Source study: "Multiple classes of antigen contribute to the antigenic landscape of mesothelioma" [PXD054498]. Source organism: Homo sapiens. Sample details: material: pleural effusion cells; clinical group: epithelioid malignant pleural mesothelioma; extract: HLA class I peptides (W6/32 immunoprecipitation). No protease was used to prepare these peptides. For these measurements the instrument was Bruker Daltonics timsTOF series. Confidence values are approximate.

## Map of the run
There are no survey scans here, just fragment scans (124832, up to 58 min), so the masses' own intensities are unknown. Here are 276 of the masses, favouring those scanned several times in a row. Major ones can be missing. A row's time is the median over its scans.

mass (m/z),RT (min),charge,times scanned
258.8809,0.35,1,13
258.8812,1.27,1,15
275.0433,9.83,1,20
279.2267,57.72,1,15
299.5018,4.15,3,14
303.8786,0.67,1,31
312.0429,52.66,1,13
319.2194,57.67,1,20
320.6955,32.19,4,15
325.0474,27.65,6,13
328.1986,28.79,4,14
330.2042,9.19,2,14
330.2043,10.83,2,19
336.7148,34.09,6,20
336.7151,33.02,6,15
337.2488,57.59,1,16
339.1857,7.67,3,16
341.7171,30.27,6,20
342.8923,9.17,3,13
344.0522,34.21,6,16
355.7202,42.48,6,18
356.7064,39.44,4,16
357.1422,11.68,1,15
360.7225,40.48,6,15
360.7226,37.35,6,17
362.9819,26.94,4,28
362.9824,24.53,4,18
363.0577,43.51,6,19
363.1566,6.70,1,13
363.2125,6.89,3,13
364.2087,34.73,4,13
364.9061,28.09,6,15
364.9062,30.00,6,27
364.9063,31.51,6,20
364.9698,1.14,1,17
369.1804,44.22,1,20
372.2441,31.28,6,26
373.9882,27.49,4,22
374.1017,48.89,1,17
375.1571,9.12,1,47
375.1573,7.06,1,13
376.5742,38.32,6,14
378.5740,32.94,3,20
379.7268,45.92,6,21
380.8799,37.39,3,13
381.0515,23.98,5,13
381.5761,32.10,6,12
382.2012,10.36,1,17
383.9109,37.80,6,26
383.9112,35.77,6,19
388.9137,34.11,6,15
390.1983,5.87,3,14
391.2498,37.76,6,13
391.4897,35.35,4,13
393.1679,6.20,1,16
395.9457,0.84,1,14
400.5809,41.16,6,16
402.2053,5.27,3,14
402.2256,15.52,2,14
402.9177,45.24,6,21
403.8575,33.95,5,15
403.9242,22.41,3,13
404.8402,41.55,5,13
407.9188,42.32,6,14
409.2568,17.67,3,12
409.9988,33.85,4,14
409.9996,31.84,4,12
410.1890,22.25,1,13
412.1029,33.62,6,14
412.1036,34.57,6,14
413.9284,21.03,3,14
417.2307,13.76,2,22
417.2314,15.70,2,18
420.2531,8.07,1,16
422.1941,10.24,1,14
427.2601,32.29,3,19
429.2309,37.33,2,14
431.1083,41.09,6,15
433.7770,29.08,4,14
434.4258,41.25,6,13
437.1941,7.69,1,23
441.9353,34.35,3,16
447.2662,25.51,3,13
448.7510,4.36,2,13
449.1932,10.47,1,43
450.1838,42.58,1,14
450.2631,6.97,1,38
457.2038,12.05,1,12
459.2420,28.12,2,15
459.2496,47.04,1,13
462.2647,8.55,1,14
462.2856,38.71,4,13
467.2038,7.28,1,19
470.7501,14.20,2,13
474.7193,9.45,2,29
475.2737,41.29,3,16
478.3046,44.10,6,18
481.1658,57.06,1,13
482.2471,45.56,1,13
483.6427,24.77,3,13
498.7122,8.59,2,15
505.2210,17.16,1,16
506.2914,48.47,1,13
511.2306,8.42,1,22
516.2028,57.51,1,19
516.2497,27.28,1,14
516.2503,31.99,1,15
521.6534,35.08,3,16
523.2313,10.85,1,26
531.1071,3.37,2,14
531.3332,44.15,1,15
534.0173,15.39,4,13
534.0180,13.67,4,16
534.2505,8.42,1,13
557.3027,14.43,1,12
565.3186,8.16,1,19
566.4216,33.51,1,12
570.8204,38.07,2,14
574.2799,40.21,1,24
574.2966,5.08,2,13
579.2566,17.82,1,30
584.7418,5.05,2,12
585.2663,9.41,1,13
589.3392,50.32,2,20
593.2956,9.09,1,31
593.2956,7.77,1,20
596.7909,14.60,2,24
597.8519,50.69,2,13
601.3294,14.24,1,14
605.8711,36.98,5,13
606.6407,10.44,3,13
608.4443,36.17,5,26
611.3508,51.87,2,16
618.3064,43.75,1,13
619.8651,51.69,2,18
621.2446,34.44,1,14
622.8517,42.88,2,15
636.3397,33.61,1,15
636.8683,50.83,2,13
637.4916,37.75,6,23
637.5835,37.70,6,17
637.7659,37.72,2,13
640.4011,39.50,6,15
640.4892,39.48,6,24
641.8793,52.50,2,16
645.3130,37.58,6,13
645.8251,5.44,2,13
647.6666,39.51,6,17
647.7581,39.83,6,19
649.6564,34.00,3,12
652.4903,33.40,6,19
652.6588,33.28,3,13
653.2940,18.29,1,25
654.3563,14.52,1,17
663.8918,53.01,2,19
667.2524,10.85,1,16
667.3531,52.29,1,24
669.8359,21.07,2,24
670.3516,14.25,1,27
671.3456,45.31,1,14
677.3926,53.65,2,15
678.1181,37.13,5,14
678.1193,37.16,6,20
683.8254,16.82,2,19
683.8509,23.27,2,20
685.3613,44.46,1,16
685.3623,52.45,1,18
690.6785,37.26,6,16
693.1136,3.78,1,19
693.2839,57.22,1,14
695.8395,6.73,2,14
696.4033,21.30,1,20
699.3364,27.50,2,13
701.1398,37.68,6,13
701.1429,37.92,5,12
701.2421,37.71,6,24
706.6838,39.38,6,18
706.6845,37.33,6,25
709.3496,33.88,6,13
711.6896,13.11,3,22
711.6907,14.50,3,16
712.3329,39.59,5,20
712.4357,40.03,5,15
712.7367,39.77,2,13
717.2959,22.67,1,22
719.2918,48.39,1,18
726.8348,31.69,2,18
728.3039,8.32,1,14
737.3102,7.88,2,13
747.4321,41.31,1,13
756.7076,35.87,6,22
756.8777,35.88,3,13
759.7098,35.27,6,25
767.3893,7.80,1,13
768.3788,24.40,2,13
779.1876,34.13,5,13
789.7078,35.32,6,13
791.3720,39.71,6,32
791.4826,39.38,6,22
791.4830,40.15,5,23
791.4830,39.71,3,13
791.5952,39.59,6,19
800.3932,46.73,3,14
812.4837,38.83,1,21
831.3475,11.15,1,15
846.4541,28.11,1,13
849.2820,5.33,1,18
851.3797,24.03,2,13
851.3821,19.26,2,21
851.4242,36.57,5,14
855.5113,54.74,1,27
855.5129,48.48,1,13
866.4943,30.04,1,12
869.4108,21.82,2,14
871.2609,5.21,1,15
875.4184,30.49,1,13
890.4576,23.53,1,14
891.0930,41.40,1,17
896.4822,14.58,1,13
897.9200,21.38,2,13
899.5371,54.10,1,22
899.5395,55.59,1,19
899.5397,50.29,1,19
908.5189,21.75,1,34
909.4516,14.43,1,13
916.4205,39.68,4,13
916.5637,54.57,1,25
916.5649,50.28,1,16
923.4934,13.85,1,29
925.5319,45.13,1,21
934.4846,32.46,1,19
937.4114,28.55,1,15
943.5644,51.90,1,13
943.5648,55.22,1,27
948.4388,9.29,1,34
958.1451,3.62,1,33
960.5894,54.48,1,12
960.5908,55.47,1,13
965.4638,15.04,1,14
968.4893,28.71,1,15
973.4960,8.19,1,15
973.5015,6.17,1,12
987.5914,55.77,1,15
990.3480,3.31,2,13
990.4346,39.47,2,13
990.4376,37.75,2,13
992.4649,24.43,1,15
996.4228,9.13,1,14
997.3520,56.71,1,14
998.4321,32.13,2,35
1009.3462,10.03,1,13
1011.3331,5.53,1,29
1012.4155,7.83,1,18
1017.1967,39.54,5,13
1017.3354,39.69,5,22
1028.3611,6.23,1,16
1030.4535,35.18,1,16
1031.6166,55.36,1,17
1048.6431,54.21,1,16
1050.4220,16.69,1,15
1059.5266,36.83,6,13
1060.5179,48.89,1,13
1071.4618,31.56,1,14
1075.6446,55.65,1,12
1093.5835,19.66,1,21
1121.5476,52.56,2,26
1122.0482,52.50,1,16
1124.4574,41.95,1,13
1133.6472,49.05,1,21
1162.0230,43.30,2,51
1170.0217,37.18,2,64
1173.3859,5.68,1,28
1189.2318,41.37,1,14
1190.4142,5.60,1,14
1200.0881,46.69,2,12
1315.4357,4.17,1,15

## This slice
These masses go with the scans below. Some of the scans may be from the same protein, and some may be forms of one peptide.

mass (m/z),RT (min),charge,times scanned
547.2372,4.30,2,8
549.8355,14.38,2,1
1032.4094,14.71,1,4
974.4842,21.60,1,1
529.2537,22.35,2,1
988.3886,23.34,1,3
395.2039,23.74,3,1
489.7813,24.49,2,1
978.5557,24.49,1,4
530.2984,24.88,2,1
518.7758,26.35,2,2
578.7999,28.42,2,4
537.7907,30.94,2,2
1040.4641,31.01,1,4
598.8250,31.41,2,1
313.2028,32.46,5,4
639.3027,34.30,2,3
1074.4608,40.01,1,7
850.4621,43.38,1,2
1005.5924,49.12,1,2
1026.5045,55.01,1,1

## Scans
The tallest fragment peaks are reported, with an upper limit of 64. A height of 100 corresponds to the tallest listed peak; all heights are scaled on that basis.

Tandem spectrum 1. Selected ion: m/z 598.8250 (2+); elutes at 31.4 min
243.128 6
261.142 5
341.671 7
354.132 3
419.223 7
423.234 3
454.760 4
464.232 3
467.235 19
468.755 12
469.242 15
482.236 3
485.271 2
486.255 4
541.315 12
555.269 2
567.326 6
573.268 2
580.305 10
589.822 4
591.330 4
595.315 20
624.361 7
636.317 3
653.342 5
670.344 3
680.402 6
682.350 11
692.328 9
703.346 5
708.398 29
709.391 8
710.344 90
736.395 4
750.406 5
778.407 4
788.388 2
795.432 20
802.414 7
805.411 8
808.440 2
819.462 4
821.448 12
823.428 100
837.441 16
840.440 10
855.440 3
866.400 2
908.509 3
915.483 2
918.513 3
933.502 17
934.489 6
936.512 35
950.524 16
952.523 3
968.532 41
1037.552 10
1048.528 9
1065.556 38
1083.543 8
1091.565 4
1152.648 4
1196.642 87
Annotated peaks:
ion	m/z
y2	261.14
y5	624.36
y7	840.44
y8	968.53
y9 2+	541.32
b4	486.26
b6	710.34
b7	823.43
b8	936.51
b8 2+	468.76
b9	1065.56
y2-H2O	243.13
y8-H2O	950.52
b5-H2O	555.27
b6-H2O	692.33
b7-H2O	805.41
b8-H2O	918.51
b9-NH3	1048.53
a6	682.35
a7	795.43
a8	908.51
a9	1037.55
p-H2O 2+	589.82
p	1196.64
internal-KESH	482.24
Likeliest peptide: DIKESHLIEL
How sure: near certain, 99%

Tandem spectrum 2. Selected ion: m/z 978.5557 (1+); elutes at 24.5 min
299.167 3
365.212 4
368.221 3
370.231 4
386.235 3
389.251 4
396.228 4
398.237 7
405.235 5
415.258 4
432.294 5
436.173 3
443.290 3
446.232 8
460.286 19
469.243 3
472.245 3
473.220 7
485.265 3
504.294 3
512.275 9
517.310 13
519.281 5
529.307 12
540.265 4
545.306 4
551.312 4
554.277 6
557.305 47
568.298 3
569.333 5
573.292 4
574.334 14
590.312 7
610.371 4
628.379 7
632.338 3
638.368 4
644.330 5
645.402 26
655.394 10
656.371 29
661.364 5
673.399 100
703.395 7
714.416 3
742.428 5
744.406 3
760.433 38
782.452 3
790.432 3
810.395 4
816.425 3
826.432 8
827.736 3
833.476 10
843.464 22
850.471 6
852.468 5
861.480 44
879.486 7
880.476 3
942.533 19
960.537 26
Annotated peaks:
ion	m/z
y4	405.24
y5	519.28
y6	590.31
y7	703.40
y8	850.47
b3	389.25
b4	460.29
b5	574.33
b6	673.40
b7	760.43
b8	861.48
y6-NH3	573.29
b5-NH3	557.31
b6-H2O	655.39
b6-NH3	656.37
b7-H2O	742.43
b8-H2O	843.46
a4	432.29
a6	645.40
a8	833.48
p-H2O	960.54
internal-LAN	299.17
internal-LANV	398.24
internal-FLAN	446.23
Likeliest peptide: KFLANVSTV
How sure: near certain, 99%

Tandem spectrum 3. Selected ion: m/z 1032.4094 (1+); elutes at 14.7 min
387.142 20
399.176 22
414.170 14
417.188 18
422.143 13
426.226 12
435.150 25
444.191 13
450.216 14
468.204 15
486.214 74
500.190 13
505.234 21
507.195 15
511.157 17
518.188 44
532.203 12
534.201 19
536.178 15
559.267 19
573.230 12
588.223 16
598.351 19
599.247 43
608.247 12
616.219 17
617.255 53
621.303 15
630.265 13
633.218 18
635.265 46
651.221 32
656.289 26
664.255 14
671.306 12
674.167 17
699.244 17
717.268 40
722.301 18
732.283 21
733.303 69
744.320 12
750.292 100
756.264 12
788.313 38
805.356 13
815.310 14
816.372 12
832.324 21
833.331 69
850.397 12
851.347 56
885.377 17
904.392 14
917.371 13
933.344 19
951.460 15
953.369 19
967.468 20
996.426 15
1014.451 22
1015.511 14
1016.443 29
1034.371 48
Annotated peaks:
ion	m/z
y5	616.22
y6	717.27
y8	933.34
b4	417.19
b6	635.27
b7	750.29
b8	851.35
y6-H2O	699.24
b4-H2O	399.18
b5-H2O	486.21
b6-H2O	617.26
b7-H2O	732.28
b8-H2O	833.33
a7	722.30
internal-DTSM	435.15
Likeliest peptide: VTDTSMDTY
How sure: near certain, 99%

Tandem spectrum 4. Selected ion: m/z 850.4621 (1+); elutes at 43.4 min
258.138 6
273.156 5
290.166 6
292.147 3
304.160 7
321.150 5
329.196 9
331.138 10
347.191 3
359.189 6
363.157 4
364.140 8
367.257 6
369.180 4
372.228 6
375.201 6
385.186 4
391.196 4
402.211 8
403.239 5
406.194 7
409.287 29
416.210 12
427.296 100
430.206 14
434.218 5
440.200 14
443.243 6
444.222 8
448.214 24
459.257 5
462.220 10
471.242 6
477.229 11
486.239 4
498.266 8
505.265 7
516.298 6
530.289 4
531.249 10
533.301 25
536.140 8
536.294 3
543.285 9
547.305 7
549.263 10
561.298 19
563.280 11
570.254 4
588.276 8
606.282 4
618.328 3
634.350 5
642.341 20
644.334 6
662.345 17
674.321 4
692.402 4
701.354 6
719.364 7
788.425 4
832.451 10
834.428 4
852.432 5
Annotated peaks:
ion	m/z
y3	290.17
y4	403.24
y6	547.31
b3	304.16
b4	391.20
b5	448.21
b6	561.30
b7	662.35
b8	719.36
b5-H2O	430.21
b6-H2O	543.29
b7-H2O	644.33
b8-H2O	701.35
a6	533.30
a7	634.35
p-H2O	832.45
internal-SGI	258.14
internal-SGIT	359.19
Likeliest peptide: GFVSGITGI
How sure: near certain, 99%

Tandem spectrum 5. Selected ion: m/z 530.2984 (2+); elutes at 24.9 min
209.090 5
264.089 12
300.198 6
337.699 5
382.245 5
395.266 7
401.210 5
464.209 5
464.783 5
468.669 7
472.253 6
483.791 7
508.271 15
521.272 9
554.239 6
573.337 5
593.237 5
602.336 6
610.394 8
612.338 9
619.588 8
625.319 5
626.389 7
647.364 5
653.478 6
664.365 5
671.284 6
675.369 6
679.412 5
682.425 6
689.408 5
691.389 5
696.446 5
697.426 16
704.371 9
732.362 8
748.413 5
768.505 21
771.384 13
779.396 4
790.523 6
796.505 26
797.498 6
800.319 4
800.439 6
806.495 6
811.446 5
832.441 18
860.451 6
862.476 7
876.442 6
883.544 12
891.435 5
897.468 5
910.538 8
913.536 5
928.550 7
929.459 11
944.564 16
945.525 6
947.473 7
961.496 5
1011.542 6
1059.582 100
Annotated peaks:
ion	m/z
y6	675.37
y8	944.56
b5	626.39
b6	697.43
b7	796.51
b8	910.54
b6-H2O	679.41
a7	768.51
p	1059.58
b7 13C	797.50
Likeliest peptide: DLRKLAVNM
How sure: very likely, 90%

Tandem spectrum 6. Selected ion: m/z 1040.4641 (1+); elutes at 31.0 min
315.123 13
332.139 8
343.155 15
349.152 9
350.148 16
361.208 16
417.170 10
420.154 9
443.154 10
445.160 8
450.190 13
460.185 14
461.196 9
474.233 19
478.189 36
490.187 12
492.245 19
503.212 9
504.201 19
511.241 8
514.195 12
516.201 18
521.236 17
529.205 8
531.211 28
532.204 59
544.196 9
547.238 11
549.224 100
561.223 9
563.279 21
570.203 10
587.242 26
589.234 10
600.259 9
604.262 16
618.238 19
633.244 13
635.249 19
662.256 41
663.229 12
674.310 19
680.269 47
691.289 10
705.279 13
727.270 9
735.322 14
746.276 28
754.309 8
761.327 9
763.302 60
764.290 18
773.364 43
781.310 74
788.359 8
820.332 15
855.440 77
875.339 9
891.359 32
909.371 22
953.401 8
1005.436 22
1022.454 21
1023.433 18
Annotated peaks:
ion	m/z
y3	361.21
y4	492.25
y5	563.28
b3	349.15
b4	478.19
b5	549.22
b6	680.27
b7	781.31
b8	909.37
y4-H2O	474.23
y6-H2O	674.31
y7-H2O	788.36
b4-H2O	460.19
b5-H2O	531.21
b5-NH3	532.20
b6-H2O	662.26
b6-NH3	663.23
b7-H2O	763.30
b7-NH3	764.29
b8-H2O	891.36
a4	450.19
a5	521.24
p-H2O	1022.45
p-NH3	1023.43
internal-NEA	315.12
b4-H2O 13C	461.20
Likeliest peptide: SFNEAMTQI
How sure: near certain, 99%

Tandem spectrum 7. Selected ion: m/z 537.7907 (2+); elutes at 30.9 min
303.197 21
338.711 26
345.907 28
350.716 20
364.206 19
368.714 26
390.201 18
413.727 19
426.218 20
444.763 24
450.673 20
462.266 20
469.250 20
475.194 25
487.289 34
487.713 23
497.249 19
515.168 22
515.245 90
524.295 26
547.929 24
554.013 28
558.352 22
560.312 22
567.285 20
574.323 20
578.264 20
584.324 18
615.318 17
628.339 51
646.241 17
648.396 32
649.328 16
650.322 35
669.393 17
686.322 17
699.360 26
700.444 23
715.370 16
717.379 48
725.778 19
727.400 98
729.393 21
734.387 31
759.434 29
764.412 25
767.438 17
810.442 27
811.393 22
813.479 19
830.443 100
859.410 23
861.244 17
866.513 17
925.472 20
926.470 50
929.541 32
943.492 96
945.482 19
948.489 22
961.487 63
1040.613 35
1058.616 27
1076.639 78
Annotated peaks:
ion	m/z
y5	560.31
y8	961.49
b4	515.25
b5	628.34
b6	727.40
b6 2+	364.21
b8	943.49
b4-H2O	497.25
b7-H2O	810.44
b8-H2O	925.47
Likeliest peptide: LYTHIVTDI
How sure: near certain, 99%

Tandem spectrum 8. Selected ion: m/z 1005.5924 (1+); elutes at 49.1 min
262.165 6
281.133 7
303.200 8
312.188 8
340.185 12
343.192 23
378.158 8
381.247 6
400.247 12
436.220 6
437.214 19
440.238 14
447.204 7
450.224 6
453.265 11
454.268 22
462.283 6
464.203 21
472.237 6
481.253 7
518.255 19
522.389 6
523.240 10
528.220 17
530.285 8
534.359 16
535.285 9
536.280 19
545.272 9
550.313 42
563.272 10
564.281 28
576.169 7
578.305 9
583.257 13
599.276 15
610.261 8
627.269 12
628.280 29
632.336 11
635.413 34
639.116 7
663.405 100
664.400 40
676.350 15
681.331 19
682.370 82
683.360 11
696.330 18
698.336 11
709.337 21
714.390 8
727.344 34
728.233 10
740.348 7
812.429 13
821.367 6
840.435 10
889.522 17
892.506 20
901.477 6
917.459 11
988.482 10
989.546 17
Annotated peaks:
ion	m/z
y3	343.19
y4	472.24
y6	682.37
y8	892.51
b5	534.36
b6	663.41
a6	635.41
internal-PLE	340.19
internal-LPLE	453.27
internal-PLPLE	550.31
b6 13C	664.40
Likeliest peptide: IPLPLEPQV
How sure: near certain, 98%

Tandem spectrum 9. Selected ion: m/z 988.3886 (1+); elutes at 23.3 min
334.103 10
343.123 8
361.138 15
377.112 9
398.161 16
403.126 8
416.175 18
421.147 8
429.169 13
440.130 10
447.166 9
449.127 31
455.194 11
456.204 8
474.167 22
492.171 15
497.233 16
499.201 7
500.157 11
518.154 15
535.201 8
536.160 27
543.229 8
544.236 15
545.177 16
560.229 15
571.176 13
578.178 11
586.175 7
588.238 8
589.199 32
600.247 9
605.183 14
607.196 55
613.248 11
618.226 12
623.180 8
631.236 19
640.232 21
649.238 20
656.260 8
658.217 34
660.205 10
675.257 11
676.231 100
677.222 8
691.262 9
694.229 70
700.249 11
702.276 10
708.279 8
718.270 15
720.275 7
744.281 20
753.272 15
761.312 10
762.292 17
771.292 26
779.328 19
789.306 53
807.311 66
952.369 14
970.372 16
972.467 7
Annotated peaks:
ion	m/z
b5	492.17
b6	607.20
b7	694.23
b8	807.31
b4-H2O	343.12
b8-H2O	789.31
a8	779.33
p-H2O	970.37
internal-DSM	334.10
internal-DSMD	449.13
Likeliest peptide: ASDSMDSLY
How sure: near certain, 99%

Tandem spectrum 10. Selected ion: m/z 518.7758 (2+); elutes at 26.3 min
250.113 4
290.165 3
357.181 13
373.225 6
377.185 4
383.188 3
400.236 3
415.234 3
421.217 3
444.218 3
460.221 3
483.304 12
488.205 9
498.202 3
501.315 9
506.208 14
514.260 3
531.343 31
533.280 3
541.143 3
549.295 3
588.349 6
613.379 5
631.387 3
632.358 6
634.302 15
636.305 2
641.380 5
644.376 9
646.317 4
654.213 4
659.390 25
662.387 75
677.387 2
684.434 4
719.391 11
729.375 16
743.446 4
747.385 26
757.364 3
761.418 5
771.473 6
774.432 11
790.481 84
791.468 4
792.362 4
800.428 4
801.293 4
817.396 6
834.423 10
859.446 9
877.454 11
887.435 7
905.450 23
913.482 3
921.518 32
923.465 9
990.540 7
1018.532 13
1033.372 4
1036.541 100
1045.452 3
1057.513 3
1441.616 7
Annotated peaks:
ion	m/z
y3	290.17
y5	531.34
y6	662.39
y7	790.48
y8	921.52
b4	506.21
b5	634.30
b6	747.39
b7	834.42
b8	905.45
y6-H2O	644.38
b6-H2O	729.38
b7-NH3	817.40
b8-H2O	887.44
b8-H2O 2+	444.22
a6	719.39
a8	877.45
p	1036.54
internal-MKI	373.23
internal-KMKI	501.32
Likeliest peptide: DMKMKISAL
How sure: near certain, 99%

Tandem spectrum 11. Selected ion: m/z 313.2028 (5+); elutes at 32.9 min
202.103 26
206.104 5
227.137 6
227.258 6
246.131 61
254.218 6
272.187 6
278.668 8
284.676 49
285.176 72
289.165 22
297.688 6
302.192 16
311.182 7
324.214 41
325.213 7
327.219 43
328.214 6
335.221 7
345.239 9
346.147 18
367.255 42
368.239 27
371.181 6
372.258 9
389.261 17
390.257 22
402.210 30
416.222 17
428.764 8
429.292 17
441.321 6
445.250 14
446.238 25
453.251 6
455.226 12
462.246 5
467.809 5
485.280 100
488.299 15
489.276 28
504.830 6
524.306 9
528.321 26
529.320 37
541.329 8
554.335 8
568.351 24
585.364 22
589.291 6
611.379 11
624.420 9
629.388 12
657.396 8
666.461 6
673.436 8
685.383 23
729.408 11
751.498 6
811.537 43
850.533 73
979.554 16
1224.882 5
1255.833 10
Annotated peaks: none made
Likeliest peptide: no reliable match

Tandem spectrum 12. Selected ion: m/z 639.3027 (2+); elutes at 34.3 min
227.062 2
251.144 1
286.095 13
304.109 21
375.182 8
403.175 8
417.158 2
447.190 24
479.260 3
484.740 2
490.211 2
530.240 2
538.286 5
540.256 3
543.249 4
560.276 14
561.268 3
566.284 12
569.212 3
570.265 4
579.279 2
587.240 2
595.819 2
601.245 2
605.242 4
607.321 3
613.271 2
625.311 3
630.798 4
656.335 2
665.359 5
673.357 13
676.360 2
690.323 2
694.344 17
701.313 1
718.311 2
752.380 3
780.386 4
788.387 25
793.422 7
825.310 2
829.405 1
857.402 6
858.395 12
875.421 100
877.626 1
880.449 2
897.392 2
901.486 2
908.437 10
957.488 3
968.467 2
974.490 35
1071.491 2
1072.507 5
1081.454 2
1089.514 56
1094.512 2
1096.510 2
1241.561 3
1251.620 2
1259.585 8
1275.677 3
Annotated peaks:
ion	m/z
y3	447.19
y4	560.28
y5	673.36
y6	788.39
y7	875.42
y8	974.49
y9	1089.51
b3	304.11
b4	403.18
b5	490.21
b6	605.24
b7	718.31
b9	968.47
b9 2+	484.74
b10	1096.51
y4-NH3	543.25
y5-NH3	656.34
y7-H2O	857.40
y7-NH3	858.40
y8-NH3	957.49
y9-H2O	1071.49
y9-NH3	1072.51
b3-H2O	286.10
b6-H2O	587.24
b10-NH3 2+	540.26
a4	375.18
a7	690.32
p-NH3 2+	630.80
internal-LH	251.14
internal-DVSD	417.16
internal-DLLH	479.26
Likeliest peptide: STDVSDLLHQY
How sure: near certain, 99%

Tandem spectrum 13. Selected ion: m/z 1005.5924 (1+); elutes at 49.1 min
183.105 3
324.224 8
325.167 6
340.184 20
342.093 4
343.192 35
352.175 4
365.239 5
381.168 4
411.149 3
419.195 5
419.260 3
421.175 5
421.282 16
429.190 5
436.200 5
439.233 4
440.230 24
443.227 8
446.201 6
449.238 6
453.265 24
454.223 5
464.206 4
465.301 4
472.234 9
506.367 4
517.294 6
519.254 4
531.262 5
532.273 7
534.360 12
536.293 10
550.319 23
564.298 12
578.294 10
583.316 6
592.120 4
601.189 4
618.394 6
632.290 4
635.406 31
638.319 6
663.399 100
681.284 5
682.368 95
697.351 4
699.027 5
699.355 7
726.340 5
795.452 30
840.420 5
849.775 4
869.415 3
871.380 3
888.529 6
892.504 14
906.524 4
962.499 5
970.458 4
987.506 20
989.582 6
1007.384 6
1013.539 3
The same precursor as scan 8 and at about the same time. Recurring here: that scan's b5, b6, y3, y4, y6 and y8.
Annotated peaks:
ion	m/z
y3	343.19
y4	472.23
y6	682.37
y7	795.45
y8	892.50
b3	324.22
b5	534.36
b6	663.40
y4-H2O	454.22
a5	506.37
a6	635.41
internal-PLE	340.18
internal-PLPL	421.28
internal-LPLE	453.27
internal-PLPLE	550.32
Likeliest peptide: IPLPLEPQV
How sure: near certain, 99%

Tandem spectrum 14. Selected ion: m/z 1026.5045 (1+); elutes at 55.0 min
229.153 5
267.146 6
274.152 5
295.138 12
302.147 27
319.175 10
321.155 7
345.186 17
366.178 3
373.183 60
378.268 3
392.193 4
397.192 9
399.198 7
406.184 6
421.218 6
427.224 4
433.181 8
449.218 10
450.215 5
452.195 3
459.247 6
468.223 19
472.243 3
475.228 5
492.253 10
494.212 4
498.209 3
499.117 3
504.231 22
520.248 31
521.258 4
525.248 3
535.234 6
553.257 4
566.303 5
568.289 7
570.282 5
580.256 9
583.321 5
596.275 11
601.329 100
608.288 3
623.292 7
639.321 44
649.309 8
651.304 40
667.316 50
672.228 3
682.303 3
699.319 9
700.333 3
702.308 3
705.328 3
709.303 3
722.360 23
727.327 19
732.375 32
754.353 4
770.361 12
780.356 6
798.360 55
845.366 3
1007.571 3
Annotated peaks:
ion	m/z
y2	229.15
y6	601.33
y7	732.38
b2	295.14
b5	580.26
b6	727.33
b7	798.36
b6-H2O	709.30
b7-H2O	780.36
a2	267.15
a6	699.32
a7	770.36
internal-PGF	302.15
internal-PGFA	373.18
internal-FMPG	433.18
a6 13C	700.33
Likeliest peptide: FFMPGFAPL
How sure: near certain, 99%

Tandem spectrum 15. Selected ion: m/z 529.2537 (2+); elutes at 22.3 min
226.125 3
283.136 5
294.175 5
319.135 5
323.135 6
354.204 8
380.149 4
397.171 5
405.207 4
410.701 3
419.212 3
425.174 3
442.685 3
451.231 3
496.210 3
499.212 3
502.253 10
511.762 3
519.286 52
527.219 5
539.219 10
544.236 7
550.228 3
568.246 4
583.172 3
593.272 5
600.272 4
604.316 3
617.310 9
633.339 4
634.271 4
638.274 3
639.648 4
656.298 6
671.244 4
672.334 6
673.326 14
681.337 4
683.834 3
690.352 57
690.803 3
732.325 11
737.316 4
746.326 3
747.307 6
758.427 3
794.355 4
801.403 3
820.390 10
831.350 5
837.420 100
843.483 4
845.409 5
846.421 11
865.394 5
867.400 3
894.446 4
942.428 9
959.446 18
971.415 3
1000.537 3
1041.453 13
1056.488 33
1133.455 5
Annotated peaks:
ion	m/z
y2	294.18
y4	519.29
y5	633.34
y6	690.35
y7	837.42
y7 2+	419.21
b4	425.17
b5	539.22
y3-NH3	405.21
y4-NH3	502.25
y6-NH3	673.33
y7-NH3	820.39
y7-NH3 2+	410.70
b7-H2O	746.33
b7-NH3	747.31
internal-FGN	319.14
internal-PQK	354.20
Likeliest peptide: GYFGNPQKF
How sure: near certain, 99%

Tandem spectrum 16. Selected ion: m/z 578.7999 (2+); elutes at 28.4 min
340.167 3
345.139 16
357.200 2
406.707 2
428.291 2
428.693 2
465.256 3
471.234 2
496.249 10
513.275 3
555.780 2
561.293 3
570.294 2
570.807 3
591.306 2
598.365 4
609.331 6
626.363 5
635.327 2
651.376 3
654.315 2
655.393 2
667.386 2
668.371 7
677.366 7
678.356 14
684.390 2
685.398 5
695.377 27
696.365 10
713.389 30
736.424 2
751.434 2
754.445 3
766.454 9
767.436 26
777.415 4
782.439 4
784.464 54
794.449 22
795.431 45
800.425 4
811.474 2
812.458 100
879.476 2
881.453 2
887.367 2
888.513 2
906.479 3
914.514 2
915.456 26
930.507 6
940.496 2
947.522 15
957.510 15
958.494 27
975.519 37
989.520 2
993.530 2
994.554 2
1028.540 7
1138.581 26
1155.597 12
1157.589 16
Annotated peaks:
ion	m/z
y2	345.14
y6	800.43
y7	915.46
y8	1028.54
b4	513.28
b5	626.36
b6	713.39
b6 2+	357.20
b7	812.46
b8	975.52
b4-NH3	496.25
b5-NH3	609.33
b6-H2O	695.38
b6-NH3	696.37
b7-H2O	794.45
b7-NH3	795.43
b8-H2O	957.51
b8-NH3	958.49
a5	598.37
a6	685.40
a7	784.46
a8	947.52
p-NH3 2+	570.29
Likeliest peptide: QLDRISVYY
How sure: near certain, 99%

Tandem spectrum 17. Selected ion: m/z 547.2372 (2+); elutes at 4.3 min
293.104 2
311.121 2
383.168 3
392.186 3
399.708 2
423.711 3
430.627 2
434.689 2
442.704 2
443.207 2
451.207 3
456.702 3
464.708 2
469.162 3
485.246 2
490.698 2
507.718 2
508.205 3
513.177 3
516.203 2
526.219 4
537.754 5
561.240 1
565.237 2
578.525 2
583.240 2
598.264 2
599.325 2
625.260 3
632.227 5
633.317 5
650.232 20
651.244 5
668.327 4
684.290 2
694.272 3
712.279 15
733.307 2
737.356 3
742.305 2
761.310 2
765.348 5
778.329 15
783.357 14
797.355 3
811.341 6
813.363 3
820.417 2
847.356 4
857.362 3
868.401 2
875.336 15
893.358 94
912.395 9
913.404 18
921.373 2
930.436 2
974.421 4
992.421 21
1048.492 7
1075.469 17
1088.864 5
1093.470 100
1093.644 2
Annotated peaks:
ion	m/z
y2	311.12
y4	513.18
y5	650.23
y6	778.33
y7	893.36
y8	992.42
b6	668.33
b7	783.36
b7 2+	392.19
b8	912.40
b8 2+	456.70
y5-H2O	632.23
y6-NH3	761.31
y7-H2O	875.34
y8-H2O	974.42
b7-H2O	765.35
p	1093.47
internal-HSDE	469.16
y5 13C	651.24
Likeliest peptide: TVDKHSDEY
How sure: near certain, 99%

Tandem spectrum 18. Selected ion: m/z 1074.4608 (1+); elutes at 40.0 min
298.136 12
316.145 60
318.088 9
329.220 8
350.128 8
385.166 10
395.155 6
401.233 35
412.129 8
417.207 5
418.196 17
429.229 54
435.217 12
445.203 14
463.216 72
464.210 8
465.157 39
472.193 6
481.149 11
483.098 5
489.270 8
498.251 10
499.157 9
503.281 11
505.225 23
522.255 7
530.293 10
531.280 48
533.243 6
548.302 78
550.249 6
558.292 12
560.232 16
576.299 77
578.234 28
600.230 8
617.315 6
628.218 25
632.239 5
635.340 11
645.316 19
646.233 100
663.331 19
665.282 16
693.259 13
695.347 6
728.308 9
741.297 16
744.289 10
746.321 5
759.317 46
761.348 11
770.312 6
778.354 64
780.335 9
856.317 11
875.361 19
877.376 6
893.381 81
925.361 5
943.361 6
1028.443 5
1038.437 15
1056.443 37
Annotated peaks:
ion	m/z
y3	412.13
y4	499.16
y5	646.23
y6	759.32
b3	316.15
b4	429.23
b5	576.30
b6	663.33
b7	778.35
b8	893.38
y4-H2O	481.15
y5-H2O	628.22
y6-H2O	741.30
y7-H2O	856.32
y8-H2O	943.36
b5-H2O	558.29
b6-H2O	645.32
b8-H2O	875.36
a4	401.23
a5	548.30
a6	635.34
p-H2O	1056.44
internal-SDD	318.09
internal-FSD	350.13
internal-SDLF	463.22
internal-FSDD	465.16
Likeliest peptide: LSDLFSDDY
How sure: near certain, 99%

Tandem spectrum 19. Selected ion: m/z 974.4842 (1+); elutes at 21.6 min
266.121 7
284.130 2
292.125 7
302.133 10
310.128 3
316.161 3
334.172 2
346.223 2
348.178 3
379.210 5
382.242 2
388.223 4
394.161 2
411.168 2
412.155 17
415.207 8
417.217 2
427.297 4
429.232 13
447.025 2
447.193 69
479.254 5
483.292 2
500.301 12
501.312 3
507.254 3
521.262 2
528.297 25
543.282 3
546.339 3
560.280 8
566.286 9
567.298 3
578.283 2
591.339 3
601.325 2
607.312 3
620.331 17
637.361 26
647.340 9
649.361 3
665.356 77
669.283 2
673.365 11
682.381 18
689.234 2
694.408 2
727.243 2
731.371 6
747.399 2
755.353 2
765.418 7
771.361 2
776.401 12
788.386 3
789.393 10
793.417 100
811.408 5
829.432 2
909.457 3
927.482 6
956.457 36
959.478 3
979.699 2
Relative to scan 12, the neutral mass is about 303.11 Da lighter. The peaks in common include scan 12's y3, y4, y5 and y6. Moved by the same mass: scan 12's b6 to 302.13 (b3 here), b7 to 415.21 (b4 here), b9 to 665.36 (b6 here).
Annotated peaks:
ion	m/z
y2	310.13
y3	447.19
y4	560.28
y5	673.37
y6	788.39
b3	302.13
b4	415.21
b5	528.30
b6	665.36
b7	793.42
y2-H2O	292.13
y6-NH3	771.36
b6-H2O	647.34
b7-NH3	776.40
a5	500.30
a6	637.36
a7	765.42
p-H2O	956.46
internal-HQ	266.12
internal-LHQ	379.21
internal-SDLL	429.23
internal-DLLH	479.25
a5 13C	501.31
Likeliest peptide: VSDLLHQY
How sure: near certain, 99%

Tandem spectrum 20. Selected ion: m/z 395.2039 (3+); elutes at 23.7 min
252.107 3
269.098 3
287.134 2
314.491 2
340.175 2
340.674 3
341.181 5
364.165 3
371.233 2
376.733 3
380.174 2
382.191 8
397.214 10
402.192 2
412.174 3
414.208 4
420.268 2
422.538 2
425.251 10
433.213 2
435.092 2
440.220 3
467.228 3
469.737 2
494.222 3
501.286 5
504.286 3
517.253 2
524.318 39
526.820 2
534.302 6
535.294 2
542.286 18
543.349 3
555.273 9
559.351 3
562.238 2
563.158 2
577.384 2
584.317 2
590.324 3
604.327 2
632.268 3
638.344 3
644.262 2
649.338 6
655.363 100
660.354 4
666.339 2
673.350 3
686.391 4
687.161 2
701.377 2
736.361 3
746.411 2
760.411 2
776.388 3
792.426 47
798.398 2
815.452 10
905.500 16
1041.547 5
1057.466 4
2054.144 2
Annotated peaks:
ion	m/z
y3	425.25
y4	524.32
y5	655.36
y6	792.43
y7	905.50
b6 2+	380.17
y5-NH3	638.34
internal-HM	269.10
internal-LHM	382.19
internal-YLH	414.21
Likeliest peptide: DYLHMVHRL
How sure: near certain, 99%

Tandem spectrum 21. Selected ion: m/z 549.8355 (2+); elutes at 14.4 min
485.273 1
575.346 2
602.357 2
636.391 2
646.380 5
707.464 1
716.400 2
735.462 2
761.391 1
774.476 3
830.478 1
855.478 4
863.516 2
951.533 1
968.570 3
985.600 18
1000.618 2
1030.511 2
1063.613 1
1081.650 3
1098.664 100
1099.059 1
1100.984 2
Annotated peaks:
ion	m/z
y5	602.36
y6	716.40
y8	985.60
y7-NH3	855.48
y8-NH3	968.57
b5-NH3	636.39
b6-NH3	735.46
b7-NH3	863.52
p	1098.66
Likeliest peptide: ILRNRVQSL
How sure: very likely, 90%

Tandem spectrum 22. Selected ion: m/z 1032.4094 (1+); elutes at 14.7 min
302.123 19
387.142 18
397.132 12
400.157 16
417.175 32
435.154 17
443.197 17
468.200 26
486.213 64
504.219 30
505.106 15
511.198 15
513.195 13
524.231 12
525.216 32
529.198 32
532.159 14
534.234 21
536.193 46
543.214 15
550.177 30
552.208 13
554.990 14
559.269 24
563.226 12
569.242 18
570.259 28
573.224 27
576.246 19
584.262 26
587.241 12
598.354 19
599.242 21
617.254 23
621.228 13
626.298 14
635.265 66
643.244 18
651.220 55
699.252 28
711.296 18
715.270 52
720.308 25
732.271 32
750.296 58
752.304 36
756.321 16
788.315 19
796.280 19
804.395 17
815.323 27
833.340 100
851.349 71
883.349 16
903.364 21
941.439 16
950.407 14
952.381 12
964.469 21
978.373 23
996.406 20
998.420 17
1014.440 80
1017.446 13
Same precursor as scan 3 and at about the same time. The peaks in common include that scan's b6, b7 and b8.
Annotated peaks:
ion	m/z
y4	529.20
b5	504.22
b6	635.27
b7	750.30
b8	851.35
y4-H2O	511.20
y6-H2O	699.25
b5-H2O	486.21
b6-H2O	617.25
b7-H2O	732.27
b8-H2O	833.34
p-H2O	1014.44
internal-DTSM	435.15
Likeliest peptide: VTDTSMDTY
How sure: near certain, 99%

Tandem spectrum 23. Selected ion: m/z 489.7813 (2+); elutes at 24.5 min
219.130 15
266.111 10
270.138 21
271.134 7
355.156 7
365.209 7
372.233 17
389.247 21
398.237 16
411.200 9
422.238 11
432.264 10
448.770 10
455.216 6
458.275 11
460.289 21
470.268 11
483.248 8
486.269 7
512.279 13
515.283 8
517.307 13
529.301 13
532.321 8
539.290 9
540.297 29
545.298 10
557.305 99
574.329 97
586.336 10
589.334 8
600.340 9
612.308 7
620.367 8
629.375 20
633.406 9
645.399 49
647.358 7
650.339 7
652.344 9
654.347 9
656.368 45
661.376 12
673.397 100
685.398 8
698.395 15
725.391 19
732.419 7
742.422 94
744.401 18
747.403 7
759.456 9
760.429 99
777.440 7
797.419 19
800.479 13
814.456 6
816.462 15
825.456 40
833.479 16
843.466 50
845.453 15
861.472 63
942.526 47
Same neutral mass as scan 2, in a different charge state and at about the same time. Recurring here: that scan's b3, b4, b5, b6, b7 and b8.
Annotated peaks:
ion	m/z
y2	219.13
b3	389.25
b4	460.29
b5	574.33
b6	673.40
b7	760.43
b8	861.47
b5-NH3	557.31
b6-NH3	656.37
b7-H2O	742.42
b8-H2O	843.47
b8-H2O 2+	422.24
a6	645.40
a8	833.48
internal-LANV	398.24
Likeliest peptide: KFLANVSTV
How sure: near certain, 99%

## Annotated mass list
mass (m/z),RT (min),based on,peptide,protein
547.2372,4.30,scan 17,TVDKHSDEY,CEBPB
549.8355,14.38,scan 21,ILRNRVQSL,ITGAM
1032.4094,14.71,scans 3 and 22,VTDTSMDTY,OBI1
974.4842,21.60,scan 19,VSDLLHQY,PSMB8
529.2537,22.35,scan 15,GYFGNPQKF,LAMA3
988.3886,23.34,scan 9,ASDSMDSLY,SAMSN1
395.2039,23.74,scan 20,DYLHMVHRL,NIPBL
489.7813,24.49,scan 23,KFLANVSTV,"HBA of Bos taurus (or a close relative), a contaminant"
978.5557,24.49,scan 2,KFLANVSTV,"HBA of Bos taurus (or a close relative), a contaminant"
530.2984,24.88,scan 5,DLRKLAVNM,TUBB (or a close relative)
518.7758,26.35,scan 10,DMKMKISAL,ABR
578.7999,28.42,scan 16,QLDRISVYY,TUBB
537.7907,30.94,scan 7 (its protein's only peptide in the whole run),LYTHIVTDI,SDAD1 (rests on one peptide)
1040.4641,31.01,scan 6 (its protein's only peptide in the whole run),SFNEAMTQI,KIF2C (rests on one peptide)
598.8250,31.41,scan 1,DIKESHLIEL,SAMSN1
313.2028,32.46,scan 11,unassigned,-
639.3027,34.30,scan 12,STDVSDLLHQY,PSMB8
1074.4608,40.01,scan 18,LSDLFSDDY,CEBPB
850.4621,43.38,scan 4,GFVSGITGI,VPS13A
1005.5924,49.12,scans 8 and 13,IPLPLEPQV,PIK3C3
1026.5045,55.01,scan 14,FFMPGFAPL,TUBB (or a close relative)

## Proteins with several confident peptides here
- Scans 1 and 9: 2 peptides of SAM domain-containing protein SAMSN-1 (SAMSN1, Q9NSI8). These scans cover residues 122-130 and 275-284 of its 373 residues.
- Scans 5, 14 and 16: 3 peptides of Tubulin beta chain (TUBB, P07437). These scans cover residues 43-51, 249-257 and 265-273 of its 444 residues. 2 of the peptides could also come from a close relative.
- Scans 12 and 19: 2 peptides of Proteasome subunit beta type-8 (PSMB8, P28062). These scans cover residues 261-271 of its 276 residues.
- Scans 17 and 18: 2 peptides of CCAAT/enhancer-binding protein beta (CEBPB, P17676). These scans cover residues 118-126 and 266-274 of its 345 residues.